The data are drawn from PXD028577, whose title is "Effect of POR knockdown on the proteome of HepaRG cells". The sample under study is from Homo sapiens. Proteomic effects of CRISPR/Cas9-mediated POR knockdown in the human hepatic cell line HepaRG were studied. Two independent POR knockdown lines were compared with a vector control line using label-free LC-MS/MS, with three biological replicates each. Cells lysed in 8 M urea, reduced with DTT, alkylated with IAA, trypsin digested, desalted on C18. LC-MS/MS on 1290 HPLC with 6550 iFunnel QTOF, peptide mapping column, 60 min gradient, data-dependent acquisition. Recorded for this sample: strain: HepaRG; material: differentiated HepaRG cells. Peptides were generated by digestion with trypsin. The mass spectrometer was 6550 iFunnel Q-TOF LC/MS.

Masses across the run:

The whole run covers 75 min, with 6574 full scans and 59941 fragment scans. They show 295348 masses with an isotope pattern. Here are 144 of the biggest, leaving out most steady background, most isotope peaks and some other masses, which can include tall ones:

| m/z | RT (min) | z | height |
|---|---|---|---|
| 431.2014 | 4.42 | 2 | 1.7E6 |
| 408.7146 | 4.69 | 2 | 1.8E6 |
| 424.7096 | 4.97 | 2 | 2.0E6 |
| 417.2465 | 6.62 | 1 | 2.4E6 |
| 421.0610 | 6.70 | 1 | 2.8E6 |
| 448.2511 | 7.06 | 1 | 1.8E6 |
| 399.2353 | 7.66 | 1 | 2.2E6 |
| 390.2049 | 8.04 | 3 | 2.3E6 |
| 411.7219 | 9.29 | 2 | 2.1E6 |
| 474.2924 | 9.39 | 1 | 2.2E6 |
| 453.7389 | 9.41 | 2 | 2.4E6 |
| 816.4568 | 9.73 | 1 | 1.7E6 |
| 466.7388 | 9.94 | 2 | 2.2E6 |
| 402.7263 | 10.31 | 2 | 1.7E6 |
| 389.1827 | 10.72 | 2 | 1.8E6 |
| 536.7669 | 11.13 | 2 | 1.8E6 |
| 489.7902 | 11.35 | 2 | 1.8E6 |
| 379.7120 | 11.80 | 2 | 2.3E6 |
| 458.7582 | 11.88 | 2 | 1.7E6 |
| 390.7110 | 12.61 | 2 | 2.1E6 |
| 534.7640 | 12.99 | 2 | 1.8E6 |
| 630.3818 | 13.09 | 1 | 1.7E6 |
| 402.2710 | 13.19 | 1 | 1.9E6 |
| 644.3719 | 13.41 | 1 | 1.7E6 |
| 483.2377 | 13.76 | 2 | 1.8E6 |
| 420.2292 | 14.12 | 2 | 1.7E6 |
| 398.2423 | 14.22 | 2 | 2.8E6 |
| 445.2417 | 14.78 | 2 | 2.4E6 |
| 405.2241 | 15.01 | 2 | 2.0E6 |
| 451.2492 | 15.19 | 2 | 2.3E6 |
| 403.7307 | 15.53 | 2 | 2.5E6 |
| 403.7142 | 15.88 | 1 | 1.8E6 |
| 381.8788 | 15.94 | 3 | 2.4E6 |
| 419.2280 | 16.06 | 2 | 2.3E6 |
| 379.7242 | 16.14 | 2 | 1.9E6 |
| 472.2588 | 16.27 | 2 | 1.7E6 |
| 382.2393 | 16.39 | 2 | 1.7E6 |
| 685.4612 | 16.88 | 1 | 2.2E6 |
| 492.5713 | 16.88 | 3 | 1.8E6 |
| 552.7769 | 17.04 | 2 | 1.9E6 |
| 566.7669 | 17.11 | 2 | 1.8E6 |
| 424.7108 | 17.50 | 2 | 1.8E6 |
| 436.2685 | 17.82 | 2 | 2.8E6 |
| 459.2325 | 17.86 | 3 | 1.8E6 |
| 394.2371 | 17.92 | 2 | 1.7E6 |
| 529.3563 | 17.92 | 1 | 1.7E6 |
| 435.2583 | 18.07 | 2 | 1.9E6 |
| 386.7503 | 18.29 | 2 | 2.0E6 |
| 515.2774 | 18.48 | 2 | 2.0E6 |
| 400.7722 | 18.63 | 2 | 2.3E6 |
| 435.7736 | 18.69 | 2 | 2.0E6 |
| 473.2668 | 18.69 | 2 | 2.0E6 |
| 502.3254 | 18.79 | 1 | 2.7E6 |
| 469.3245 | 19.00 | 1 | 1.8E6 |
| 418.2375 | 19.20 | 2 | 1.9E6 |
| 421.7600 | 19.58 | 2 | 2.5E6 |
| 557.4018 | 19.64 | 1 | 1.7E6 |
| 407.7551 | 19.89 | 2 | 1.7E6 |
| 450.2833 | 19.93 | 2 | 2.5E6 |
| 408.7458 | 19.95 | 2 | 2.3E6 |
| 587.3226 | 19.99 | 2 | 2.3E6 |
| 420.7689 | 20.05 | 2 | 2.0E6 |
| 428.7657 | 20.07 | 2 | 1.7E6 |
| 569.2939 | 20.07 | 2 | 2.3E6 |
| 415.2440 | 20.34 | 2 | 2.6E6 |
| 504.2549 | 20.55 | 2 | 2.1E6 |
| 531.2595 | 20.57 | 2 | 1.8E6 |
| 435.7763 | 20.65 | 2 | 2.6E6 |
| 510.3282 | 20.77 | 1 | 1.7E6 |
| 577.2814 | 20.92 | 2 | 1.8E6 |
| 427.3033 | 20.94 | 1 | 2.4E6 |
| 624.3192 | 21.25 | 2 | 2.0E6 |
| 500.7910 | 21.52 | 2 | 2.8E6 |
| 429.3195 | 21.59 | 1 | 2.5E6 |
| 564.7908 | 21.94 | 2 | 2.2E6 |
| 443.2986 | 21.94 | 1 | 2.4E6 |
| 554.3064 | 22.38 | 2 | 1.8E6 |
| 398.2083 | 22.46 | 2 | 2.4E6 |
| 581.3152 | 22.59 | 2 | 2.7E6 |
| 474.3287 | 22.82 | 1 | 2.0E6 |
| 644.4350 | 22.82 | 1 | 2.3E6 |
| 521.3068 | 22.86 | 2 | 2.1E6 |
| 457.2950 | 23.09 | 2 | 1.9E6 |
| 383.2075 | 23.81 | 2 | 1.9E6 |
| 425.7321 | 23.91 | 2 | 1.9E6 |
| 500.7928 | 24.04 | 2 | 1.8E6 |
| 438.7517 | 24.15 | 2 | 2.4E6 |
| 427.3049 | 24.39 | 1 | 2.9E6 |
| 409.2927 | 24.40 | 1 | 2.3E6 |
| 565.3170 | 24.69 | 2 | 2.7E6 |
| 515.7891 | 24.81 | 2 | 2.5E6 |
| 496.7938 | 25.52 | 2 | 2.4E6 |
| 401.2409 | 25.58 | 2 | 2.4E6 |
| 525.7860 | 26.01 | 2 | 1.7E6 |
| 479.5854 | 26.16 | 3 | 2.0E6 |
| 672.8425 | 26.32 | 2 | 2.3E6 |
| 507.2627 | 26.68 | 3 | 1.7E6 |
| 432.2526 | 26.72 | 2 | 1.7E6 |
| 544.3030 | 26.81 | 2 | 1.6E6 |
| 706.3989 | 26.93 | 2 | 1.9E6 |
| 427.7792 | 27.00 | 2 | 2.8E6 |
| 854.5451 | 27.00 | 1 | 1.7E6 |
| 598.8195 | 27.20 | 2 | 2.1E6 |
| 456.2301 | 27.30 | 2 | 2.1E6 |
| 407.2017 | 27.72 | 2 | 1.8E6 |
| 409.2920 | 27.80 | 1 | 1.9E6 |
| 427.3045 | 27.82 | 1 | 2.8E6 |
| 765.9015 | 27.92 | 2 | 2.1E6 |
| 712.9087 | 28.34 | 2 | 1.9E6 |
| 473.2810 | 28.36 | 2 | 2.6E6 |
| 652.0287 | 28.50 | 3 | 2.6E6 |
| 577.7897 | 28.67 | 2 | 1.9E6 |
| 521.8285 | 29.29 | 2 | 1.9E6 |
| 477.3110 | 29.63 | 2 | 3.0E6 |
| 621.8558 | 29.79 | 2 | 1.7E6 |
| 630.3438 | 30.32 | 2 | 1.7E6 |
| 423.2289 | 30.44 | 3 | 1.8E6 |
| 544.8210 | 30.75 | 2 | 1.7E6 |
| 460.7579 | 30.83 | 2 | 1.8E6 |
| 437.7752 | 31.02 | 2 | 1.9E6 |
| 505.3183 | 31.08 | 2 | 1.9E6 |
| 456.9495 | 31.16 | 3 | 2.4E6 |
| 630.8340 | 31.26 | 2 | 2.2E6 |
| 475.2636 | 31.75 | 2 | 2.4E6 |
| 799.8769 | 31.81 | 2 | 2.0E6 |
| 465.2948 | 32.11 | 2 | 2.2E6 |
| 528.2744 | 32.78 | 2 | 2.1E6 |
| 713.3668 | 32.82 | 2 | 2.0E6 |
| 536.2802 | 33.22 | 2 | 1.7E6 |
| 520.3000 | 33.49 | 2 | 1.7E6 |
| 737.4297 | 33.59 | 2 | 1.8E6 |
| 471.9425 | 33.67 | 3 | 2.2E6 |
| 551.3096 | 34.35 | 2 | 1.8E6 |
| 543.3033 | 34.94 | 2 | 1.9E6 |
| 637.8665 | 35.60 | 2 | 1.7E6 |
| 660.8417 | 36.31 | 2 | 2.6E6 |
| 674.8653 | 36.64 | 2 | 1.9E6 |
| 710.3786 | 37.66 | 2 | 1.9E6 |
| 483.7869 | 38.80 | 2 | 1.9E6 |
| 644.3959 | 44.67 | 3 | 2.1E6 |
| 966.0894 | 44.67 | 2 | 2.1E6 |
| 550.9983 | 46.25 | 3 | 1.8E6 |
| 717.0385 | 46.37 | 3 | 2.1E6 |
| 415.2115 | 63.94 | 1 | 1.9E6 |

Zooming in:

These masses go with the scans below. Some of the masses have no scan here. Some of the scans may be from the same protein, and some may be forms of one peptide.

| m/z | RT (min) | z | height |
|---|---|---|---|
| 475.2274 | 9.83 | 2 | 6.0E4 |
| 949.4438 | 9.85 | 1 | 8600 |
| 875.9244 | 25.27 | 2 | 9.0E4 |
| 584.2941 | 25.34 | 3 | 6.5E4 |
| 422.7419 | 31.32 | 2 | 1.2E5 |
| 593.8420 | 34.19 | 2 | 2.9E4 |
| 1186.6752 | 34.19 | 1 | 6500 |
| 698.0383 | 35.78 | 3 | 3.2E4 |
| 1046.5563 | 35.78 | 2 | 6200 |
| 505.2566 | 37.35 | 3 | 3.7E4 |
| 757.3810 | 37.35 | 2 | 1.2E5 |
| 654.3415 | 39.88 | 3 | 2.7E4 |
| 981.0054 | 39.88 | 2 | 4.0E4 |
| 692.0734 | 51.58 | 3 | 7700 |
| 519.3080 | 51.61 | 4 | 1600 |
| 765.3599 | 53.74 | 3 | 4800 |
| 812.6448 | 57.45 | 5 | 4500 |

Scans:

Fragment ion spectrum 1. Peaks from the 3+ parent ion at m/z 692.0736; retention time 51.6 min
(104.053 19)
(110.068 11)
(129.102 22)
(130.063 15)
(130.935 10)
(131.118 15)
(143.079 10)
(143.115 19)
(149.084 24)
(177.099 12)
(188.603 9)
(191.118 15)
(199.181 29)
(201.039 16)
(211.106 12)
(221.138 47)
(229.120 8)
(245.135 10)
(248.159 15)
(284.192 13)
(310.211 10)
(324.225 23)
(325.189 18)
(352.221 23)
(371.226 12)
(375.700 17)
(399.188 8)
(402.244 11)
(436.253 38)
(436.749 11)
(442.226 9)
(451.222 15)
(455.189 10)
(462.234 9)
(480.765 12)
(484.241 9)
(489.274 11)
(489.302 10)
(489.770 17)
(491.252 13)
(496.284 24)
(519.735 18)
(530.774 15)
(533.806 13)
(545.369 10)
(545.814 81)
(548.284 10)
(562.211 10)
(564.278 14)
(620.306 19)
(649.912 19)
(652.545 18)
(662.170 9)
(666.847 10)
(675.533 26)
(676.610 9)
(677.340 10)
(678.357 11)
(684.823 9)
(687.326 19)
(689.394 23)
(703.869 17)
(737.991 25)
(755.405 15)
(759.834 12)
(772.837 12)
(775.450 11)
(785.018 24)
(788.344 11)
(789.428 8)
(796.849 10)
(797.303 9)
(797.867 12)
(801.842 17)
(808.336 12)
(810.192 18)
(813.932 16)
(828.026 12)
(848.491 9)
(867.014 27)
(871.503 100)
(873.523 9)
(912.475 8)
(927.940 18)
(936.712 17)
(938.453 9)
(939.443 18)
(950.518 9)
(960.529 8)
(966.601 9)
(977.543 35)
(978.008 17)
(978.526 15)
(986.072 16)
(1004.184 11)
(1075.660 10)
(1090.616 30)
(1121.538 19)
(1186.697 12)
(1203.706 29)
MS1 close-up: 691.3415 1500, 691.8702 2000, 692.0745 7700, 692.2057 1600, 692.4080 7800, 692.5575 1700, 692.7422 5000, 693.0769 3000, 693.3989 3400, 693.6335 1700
Best candidate: EVLASHLVQLIPILVNGMK [90%]
Source protein: Transportin-2 (TNPO2, O14787)
Explained peaks: y8 871.503; b10^2 545.814; y8^2 436.253; b9 977.543; b10 1090.616; b11 1203.706; y16^2 867.014; int(LIP) 324.225; y1-H2O 129.102; imm(M) 104.053; int(VLAS) 371.226; b2-H2O 211.106; b9-NH3^2 480.765; b11-NH3 1186.697; b9^2 489.274; y5 548.284; b9-NH3 960.529; b2 229.120

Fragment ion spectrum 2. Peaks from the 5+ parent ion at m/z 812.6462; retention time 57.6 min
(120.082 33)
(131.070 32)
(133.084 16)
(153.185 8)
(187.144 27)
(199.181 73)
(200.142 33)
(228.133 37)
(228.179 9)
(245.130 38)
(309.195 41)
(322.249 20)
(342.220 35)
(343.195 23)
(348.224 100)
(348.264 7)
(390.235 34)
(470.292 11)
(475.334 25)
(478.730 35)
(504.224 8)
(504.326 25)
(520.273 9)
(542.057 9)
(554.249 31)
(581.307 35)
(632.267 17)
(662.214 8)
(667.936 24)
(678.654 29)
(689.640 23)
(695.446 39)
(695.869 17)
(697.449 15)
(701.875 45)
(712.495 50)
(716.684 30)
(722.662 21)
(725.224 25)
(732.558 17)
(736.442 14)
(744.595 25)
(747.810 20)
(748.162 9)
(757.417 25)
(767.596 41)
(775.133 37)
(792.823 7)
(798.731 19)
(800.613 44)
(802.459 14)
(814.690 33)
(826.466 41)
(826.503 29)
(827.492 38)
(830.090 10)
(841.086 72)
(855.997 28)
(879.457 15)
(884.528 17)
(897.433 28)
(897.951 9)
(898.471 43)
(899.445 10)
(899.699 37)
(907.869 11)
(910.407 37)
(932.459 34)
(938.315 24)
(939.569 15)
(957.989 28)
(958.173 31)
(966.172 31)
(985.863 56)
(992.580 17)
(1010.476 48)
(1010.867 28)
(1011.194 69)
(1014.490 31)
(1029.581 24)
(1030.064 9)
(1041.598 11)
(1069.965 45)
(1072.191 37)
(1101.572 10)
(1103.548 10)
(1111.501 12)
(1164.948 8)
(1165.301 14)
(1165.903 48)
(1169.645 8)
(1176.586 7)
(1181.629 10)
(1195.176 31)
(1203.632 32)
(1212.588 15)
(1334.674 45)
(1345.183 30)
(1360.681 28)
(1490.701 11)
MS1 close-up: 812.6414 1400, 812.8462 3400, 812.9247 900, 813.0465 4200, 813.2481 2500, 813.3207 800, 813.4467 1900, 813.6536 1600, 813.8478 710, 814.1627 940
Best candidate: none found

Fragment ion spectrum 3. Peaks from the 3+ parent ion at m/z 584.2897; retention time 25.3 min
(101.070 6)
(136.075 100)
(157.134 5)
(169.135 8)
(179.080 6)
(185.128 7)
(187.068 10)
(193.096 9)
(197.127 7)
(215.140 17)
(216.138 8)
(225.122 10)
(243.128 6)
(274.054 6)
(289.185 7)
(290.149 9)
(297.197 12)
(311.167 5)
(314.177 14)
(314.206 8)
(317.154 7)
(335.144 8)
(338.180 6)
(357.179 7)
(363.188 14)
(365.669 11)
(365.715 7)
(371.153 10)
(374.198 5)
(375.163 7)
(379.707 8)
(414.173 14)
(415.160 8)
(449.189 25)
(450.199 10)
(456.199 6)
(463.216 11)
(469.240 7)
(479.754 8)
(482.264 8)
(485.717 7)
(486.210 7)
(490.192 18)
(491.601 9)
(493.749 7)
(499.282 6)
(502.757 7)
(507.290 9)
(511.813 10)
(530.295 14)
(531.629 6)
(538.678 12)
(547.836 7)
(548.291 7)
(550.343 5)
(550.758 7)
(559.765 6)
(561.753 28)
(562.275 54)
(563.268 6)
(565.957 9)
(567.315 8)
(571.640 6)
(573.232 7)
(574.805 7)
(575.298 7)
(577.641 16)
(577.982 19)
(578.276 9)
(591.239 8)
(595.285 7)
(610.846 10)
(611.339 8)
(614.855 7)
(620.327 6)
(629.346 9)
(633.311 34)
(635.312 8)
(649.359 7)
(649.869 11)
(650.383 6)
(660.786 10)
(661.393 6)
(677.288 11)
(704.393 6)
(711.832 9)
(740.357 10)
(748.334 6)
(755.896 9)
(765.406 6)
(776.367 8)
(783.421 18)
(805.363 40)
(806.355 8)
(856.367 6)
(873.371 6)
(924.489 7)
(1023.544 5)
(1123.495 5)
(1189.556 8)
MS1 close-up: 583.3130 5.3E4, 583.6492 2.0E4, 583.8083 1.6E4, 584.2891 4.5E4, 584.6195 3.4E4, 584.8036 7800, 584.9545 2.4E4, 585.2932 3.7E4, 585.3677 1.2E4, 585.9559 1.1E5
Best candidate: LTVVDTPGYGDAINC[Carbamidomethyl]R [90%]
Source protein: Septin-2 (SEPTIN2, Q15019)
Explained peaks: imm(Y) 136.075; y4 562.275; y7 805.363; y5 633.311; y10^2 561.753; y3 449.189; int(PGYGD) 490.192; b8 783.421; b2 215.140; y6-H2O^2 365.669; y12-H2O^2 660.786; int(DTPG) 371.153; b6 629.346; parent-H2O^3 578.276; y2 335.144; b12 1189.556; b6-H2O 611.339; b3 314.206; int(PGYG) 375.163; b2-H2O 197.127; b8-H2O 765.406; y6 748.334

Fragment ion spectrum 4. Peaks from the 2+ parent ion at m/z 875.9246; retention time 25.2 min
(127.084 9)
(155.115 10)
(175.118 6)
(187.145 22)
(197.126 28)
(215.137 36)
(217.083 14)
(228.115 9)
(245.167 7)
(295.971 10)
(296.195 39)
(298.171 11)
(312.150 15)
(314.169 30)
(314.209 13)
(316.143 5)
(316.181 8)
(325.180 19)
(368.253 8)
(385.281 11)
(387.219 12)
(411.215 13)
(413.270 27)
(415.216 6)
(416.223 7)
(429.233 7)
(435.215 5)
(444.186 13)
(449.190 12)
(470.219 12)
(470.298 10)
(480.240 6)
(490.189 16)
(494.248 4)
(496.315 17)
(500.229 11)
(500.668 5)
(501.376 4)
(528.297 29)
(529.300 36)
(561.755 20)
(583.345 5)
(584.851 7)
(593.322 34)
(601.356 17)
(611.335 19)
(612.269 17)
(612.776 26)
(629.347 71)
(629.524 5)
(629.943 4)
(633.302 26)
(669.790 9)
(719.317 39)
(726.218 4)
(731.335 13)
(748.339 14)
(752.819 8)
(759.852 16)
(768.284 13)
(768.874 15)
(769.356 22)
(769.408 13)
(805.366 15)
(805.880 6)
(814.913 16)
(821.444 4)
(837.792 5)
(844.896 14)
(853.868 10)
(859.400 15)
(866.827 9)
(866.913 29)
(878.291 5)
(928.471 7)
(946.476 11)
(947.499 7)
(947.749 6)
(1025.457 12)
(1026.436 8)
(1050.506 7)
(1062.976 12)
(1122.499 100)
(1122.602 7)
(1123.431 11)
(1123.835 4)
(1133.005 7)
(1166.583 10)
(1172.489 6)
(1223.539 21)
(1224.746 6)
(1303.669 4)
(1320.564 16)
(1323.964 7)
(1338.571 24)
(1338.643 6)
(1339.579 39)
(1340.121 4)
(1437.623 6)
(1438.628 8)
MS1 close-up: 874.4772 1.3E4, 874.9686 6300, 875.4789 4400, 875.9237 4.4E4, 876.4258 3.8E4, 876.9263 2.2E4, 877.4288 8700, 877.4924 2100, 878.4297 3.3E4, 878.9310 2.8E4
Same neutral mass as scan 3, at another charge and at about the same time. Shared peaks include that scan's b2, b3, b6, y3, y5, y6, y7 and y10^2.
Best candidate: LTVVDTPGYGDAINC[Carbamidomethyl]R [99%]
Source protein: Septin-2 (SEPTIN2, Q15019)
Explained peaks: y10 1122.499; b6 629.347; y13^2 719.317; b3-H2O 296.195; b2 215.137; int(VVD) 314.169; parent-H2O^2 866.913; b5 528.297; b2-H2O 197.126; b4 413.270; y5 633.302; y11^2+i 612.776; y12 1338.571; a2 187.145; y11 1223.539; y10^2 561.755; b6-H2O 611.335; y11^2 612.269; a6 601.356; int(PGYGD) 490.189; y12-H2O 1320.564; y14-H2O^2 759.852; y7 805.366; y14^2 768.874; y6 748.339; b3 314.209; y3 449.190; y9 1025.457; a4 385.281; b9 946.476; y12^2 669.790; y13+i 1438.628; b9-H2O 928.471; y1 175.118; y13 1437.623; int(TVVD) 415.216

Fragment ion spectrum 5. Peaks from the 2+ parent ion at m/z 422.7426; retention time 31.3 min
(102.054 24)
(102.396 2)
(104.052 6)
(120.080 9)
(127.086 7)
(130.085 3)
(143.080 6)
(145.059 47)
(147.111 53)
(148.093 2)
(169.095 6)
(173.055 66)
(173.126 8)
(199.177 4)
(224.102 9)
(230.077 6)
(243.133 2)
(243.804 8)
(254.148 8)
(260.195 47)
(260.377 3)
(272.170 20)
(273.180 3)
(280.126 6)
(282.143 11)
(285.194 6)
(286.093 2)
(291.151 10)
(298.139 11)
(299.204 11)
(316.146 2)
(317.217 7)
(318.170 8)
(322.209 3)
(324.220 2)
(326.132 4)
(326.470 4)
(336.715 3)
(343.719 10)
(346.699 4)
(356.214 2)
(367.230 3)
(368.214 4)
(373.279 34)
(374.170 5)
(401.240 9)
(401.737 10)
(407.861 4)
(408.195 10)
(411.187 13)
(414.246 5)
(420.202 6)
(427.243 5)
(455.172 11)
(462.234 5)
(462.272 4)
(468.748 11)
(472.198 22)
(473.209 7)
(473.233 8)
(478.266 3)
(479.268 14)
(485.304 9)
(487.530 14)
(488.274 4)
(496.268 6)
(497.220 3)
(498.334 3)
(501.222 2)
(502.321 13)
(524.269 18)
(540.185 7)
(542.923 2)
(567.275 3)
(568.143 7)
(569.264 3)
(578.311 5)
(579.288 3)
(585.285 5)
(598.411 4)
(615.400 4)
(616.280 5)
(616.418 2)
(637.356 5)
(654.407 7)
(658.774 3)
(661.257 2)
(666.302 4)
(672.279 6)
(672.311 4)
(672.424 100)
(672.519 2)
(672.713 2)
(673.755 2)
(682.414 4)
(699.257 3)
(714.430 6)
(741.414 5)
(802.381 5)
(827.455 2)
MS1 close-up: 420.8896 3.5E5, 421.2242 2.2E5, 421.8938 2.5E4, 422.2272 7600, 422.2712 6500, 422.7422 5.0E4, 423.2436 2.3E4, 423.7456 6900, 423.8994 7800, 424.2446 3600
Best candidate: DGDLALLK [65%]; or NEVELLK [10%]; or another sequence or form [25%]
Source protein: Isoform 3 of Formin-1 (FMN1, Q68DA7-3), if the peptide is right
Explained peaks for the leading candidate: y6 672.424; b2 173.055; y1 147.111; y2 260.195; a2 145.059; y3 373.279; b5 472.198; y6-H2O 654.407; b6 585.285; y6^2 336.715; b6-H2O 567.275; y1-NH3 130.085

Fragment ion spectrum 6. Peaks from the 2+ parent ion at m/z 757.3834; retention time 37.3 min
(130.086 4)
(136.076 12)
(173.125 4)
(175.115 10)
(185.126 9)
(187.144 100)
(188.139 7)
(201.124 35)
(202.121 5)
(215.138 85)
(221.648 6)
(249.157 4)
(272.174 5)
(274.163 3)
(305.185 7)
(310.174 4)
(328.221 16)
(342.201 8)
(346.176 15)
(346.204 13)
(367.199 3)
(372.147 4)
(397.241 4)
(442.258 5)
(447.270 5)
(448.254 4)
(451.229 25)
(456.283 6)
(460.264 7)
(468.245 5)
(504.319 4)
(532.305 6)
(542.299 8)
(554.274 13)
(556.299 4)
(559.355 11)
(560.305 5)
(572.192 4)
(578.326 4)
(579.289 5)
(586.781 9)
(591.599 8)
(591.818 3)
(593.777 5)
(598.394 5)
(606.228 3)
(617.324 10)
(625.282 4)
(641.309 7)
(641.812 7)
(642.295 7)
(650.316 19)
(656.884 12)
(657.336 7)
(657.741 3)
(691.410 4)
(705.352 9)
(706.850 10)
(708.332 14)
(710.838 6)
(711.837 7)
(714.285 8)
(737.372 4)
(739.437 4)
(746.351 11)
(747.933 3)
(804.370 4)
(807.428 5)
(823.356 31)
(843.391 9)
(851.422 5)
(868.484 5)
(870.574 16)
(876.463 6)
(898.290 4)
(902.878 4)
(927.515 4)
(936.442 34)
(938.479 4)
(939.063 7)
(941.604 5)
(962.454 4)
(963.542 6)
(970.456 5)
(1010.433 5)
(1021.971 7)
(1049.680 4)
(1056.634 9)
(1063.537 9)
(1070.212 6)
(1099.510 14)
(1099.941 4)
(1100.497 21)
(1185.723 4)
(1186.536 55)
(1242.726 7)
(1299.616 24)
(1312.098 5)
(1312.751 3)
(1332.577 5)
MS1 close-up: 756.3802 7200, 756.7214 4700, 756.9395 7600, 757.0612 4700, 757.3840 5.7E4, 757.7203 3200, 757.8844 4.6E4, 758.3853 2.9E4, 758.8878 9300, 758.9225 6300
Best candidate: TIISYIDEQFER [99%]
Source protein: Septin-2 (SEPTIN2, Q15019)
Explained peaks: a2 187.144; b2 215.138; y9 1186.536; int(IS) 201.124; y7 936.442; y6 823.356; y3 451.229; y10 1299.616; y10^2 650.316; b3 328.221; y5 708.332; y8 1099.510; imm(Y) 136.076; y1 175.115; y11^2 706.850; b9 1063.537; y10-NH3^2 641.812; y10-H2O^2 641.309; y9^2 593.777; y4 579.289; b5-H2O 560.305; b5 578.326; b4-H2O 397.241; b6 691.410

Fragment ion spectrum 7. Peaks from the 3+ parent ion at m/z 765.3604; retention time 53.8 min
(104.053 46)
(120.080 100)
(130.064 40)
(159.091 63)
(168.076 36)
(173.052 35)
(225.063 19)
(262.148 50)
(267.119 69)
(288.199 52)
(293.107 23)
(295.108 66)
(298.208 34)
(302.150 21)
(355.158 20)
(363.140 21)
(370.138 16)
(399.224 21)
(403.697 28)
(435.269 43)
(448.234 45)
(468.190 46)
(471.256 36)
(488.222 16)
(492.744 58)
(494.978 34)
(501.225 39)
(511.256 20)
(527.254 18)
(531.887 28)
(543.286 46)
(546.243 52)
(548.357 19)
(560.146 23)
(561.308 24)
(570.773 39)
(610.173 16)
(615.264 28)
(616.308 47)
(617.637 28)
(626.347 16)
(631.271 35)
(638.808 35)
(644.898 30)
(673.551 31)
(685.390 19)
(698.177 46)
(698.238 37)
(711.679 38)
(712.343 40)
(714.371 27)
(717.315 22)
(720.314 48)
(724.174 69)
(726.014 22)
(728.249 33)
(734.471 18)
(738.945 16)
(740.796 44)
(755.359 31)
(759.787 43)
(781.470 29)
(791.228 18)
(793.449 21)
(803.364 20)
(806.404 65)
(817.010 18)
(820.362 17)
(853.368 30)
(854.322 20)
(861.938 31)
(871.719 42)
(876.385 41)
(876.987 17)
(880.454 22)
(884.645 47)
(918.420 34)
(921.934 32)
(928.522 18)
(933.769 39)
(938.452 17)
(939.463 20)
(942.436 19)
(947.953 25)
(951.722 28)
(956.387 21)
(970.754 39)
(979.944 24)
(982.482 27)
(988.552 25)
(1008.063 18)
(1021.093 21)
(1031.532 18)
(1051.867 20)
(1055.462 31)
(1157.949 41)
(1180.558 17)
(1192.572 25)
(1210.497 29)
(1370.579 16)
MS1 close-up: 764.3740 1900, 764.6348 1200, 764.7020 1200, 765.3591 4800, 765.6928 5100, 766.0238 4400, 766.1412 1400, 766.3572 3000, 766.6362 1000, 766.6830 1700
Best candidate: ATFMYEQFPELMNMLWSR [90%]
Source protein: Clathrin interactor 1 (CLINT1, Q14677)
Explained peaks: imm(F) 120.080; y6 806.404; imm(W) 159.091; y2 262.148; imm(M) 104.053; y3 448.234; y11^2 712.343; y10^2 638.808; b7-H2O 853.368; y6^2 403.697; y4 561.308; b3-H2O 302.150; b7-NH3 854.322

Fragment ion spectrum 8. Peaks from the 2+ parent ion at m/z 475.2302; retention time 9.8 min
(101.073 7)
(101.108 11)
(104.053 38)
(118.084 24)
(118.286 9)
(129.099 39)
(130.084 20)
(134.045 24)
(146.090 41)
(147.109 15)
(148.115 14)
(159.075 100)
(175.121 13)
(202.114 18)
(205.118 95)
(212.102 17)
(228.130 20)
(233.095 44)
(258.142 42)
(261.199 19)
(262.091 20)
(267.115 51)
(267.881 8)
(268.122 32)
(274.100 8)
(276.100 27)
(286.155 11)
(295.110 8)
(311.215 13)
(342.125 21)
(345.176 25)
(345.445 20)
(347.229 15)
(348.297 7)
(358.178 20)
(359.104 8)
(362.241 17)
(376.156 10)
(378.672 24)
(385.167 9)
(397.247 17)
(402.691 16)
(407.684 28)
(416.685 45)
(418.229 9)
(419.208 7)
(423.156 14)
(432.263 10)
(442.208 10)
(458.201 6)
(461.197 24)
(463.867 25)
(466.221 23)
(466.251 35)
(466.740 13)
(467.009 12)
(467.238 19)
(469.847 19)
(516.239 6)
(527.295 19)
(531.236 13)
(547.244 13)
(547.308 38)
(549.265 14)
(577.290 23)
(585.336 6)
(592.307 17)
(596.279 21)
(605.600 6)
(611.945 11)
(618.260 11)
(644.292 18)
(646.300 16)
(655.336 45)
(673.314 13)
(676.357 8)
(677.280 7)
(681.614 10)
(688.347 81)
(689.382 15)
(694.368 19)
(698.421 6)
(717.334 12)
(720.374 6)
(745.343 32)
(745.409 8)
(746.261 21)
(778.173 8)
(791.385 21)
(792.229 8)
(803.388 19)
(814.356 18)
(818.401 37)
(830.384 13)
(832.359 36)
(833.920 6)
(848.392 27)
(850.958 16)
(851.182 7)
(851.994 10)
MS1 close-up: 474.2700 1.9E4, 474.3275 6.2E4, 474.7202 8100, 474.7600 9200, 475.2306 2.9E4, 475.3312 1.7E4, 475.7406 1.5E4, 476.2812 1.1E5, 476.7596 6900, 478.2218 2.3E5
Best candidate: TGDEKDVSV [90%]
Source protein: Hsp90 co-chaperone Cdc37 (CDC37, Q16543)
Explained peaks: b2 159.075; y2 205.118; b8^2 416.685; y5 547.308; b8 832.359; b7 745.343; b8-H2O^2 407.684; y8 848.392; y1 118.084; parent-H2O^2 466.221; y7 791.385; b8-H2O 814.356; b5 531.236; y8-H2O 830.384; a7 717.334; imm(K) 101.108; b3 274.100; y6 676.357; y4 419.208

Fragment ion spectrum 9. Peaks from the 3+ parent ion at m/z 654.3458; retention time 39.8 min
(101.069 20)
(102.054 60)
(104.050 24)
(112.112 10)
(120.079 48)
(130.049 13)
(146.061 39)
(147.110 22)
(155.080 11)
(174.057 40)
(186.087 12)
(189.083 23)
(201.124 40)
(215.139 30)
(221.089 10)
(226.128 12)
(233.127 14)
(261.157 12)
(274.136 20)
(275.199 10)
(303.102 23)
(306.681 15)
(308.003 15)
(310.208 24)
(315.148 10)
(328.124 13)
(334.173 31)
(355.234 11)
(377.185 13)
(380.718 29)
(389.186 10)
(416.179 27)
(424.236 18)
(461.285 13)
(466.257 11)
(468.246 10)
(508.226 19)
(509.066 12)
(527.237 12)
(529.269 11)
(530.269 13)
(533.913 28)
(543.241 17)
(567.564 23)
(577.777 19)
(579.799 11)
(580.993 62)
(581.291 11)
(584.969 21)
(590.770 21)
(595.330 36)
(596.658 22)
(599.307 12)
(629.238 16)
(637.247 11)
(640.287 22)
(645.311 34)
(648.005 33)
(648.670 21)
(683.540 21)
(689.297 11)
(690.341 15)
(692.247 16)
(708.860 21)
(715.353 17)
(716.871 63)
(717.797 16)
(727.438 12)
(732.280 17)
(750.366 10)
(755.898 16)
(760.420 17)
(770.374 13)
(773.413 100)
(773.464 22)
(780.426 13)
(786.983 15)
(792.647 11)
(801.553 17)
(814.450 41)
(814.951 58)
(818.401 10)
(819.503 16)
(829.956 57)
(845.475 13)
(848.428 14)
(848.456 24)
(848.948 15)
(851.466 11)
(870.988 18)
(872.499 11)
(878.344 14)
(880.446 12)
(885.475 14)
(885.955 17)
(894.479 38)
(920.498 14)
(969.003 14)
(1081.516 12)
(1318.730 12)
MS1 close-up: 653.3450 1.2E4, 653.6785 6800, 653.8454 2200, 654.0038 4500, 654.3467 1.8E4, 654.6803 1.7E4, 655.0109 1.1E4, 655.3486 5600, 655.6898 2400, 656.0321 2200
Best candidate: [Acetyl]-MELIQDTSRPPLEYVK [90%]
Source protein: Sulfotransferase 1A1 (SULT1A1, P50225) (or a close relative)
Explained peaks: y13^2 773.413; y12^2 716.871; imm(E) 102.054; y14^2 829.956; b1 174.057; a1 146.061; y15^2 894.479; y10^2 595.330; b3 416.179; imm(M) 104.050; b2 303.102; parent-NH3^3 648.670; imm(Q) 101.069; y15-NH3^2 885.955; y15-H2O^2 885.475; y7 845.475; b4 529.269; int(LIQ) 355.234

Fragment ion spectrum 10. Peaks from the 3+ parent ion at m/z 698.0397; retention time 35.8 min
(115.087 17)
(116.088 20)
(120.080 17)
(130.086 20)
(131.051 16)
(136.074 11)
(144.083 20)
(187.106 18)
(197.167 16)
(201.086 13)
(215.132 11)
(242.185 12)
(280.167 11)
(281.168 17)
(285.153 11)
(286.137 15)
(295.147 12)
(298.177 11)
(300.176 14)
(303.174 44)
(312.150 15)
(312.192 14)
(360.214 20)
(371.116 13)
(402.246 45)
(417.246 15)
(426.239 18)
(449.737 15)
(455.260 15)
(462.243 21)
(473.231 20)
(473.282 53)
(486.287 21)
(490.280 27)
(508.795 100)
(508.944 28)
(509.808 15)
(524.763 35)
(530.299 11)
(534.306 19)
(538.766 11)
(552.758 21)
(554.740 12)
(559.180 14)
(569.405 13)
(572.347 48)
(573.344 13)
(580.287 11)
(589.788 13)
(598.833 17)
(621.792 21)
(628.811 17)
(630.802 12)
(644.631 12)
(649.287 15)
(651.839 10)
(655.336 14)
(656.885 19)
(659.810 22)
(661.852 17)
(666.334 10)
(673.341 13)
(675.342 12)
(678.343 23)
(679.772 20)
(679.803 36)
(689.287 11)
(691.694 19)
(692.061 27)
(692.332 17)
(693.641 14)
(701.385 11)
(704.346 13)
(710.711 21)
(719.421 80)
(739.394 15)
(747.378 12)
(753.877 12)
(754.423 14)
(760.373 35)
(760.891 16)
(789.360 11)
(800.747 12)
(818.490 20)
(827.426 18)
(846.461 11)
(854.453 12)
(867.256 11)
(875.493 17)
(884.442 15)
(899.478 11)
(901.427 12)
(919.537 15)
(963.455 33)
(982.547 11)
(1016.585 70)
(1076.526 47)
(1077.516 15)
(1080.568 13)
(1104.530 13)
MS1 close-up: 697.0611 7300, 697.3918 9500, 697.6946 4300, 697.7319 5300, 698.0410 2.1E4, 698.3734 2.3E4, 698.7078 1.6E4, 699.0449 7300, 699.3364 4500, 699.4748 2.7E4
Best candidate: IKAEYEGDGIPTVFVAVAGR [99%]
Source protein: Bifunctional phosphoribosylaminoimidazole carboxylase/phosphoribosylaminoimidazole succinocarboxamide synthetase (PAICS, P22234)
Explained peaks: y10^2 508.795; y7 719.421; y10 1016.585; y5 473.282; y6 572.347; b10 1076.526; y4 402.246; y3 303.174; b9 963.455; b13-H2O^2 678.343; y8 818.490; y7^2 360.214; b12-H2O^2 628.811; imm(F) 120.080; b14^2 760.891; y9 919.537; int(VFVA) 417.246; int(IPT) 312.192; b2 242.185; b10^2 538.766; int(PTV-H2O) 280.167; imm(Y) 136.074; int(PTV) 298.177

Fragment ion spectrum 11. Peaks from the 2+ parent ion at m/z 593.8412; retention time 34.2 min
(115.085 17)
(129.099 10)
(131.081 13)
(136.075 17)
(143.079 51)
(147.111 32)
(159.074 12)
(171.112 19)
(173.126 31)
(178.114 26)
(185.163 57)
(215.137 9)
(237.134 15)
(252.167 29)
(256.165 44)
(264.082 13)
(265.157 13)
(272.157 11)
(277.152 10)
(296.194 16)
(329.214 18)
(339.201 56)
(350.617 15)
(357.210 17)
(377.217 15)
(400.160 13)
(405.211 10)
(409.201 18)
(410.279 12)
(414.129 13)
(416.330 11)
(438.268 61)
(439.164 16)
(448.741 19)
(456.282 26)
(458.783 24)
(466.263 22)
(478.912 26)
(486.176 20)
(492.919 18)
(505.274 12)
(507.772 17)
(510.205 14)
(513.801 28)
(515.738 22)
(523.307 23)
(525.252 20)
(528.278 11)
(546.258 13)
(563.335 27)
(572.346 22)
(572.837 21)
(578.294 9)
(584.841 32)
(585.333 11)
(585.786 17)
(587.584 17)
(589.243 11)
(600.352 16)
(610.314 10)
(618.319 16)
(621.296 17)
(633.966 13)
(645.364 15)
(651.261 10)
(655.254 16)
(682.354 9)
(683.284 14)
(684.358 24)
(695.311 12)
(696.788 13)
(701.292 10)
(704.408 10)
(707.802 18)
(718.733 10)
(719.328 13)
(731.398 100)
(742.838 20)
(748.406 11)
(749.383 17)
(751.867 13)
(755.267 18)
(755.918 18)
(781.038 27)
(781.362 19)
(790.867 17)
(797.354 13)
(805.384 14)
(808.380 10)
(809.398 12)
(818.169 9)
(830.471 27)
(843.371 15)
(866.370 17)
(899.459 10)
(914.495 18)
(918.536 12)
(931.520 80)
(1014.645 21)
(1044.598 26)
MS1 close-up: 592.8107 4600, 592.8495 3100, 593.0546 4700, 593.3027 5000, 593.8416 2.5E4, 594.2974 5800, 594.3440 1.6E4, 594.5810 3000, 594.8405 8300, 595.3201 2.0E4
Best candidate: EVKVLSIDQR [85%]; or another sequence or form [15%]
Source protein: Protein archease (ZBTB8OS, Q8IWT0)
Explained peaks: y6 731.398; b4-H2O 438.268; b3-H2O 339.201; parent-H2O^2 584.841; y7 830.471; b4 456.282; a3 329.214; b3 357.210; y5 618.319; parent-NH3^2 585.333

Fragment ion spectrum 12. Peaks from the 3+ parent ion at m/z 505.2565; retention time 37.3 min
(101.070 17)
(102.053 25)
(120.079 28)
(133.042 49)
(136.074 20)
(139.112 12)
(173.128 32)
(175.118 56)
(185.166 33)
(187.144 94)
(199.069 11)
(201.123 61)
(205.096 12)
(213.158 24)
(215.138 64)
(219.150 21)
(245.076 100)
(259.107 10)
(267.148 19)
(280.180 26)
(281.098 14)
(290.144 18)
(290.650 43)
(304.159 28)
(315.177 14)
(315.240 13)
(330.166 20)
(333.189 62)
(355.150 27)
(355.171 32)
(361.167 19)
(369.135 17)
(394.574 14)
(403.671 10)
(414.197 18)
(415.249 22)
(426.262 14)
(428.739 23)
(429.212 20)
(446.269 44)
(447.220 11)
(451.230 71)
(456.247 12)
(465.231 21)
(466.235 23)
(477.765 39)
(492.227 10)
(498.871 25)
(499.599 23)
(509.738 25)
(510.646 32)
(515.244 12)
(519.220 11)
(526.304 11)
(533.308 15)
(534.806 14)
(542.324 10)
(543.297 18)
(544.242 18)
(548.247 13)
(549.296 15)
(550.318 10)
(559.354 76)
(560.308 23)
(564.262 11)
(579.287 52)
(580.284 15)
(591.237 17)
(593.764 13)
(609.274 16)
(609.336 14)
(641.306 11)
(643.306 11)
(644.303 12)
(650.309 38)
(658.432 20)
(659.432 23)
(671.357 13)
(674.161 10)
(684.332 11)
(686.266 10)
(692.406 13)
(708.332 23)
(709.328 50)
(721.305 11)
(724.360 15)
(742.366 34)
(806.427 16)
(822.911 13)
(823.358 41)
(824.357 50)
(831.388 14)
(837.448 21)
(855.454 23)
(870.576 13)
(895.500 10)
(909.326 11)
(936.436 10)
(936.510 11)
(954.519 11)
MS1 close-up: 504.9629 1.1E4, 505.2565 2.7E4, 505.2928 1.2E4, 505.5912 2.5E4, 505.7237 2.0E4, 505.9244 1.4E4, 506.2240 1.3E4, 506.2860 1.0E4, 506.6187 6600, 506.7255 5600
Same neutral mass as scan 6, in a different charge state and at about the same time. Recurring here: scan 6's y1, y3, y4, y5, y6, y7, y9^2 and y10^2.
Best candidate: TIISYIDEQFER [99%]
Source protein: Septin-2 (SEPTIN2, Q15019)
Explained peaks: a2 187.144; y3 451.230; b2 215.138; y1 175.118; y4 579.287; y6 823.358; y10^2 650.309; y2 304.159; imm(F) 120.079; b5-H2O 560.308; y5 708.332; b4 415.249; imm(Y) 136.074; y4^2 290.144; imm(Q) 101.070; b7 806.427; y9^2 593.764; y10-H2O^2 641.306; y7 936.436; y6-NH3^2 403.671

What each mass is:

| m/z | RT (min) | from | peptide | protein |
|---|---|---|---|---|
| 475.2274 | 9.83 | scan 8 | TGDEKDVSV | CDC37 |
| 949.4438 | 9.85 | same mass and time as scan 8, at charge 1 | TGDEKDVSV | CDC37 |
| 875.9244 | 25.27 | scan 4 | LTVVDTPGYGDAINC[Carbamidomethyl]R | SEPTIN2 |
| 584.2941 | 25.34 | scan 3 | LTVVDTPGYGDAINC[Carbamidomethyl]R | SEPTIN2 |
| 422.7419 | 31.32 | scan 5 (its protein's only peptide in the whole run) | DGDLALLK (uncertain) | FMN1, if the peptide is right (rests on one peptide) |
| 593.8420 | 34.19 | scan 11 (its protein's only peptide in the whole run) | EVKVLSIDQR | ZBTB8OS (rests on one peptide) |
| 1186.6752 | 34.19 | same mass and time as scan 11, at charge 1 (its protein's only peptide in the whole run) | EVKVLSIDQR | ZBTB8OS (rests on one peptide) |
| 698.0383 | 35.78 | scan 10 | IKAEYEGDGIPTVFVAVAGR | PAICS |
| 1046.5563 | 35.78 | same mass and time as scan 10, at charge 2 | IKAEYEGDGIPTVFVAVAGR | PAICS |
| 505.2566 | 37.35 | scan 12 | TIISYIDEQFER | SEPTIN2 |
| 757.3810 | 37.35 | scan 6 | TIISYIDEQFER | SEPTIN2 |
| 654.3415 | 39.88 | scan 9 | [Acetyl]-MELIQDTSRPPLEYVK | SULT1A1 (or a close relative) |
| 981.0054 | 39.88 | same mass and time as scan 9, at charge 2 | [Acetyl]-MELIQDTSRPPLEYVK | SULT1A1 (or a close relative) |
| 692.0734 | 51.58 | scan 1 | EVLASHLVQLIPILVNGMK | TNPO2 |
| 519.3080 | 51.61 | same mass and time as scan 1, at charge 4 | EVLASHLVQLIPILVNGMK | TNPO2 |
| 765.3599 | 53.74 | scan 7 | ATFMYEQFPELMNMLWSR | CLINT1 |
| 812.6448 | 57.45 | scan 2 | unlabelled | - |

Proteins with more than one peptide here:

- Scans 3, 4, 6 and 12: 2 peptides of Septin-2 (SEPTIN2, Q15019). These scans cover residues 97-112 and 117-128 of its 361 residues.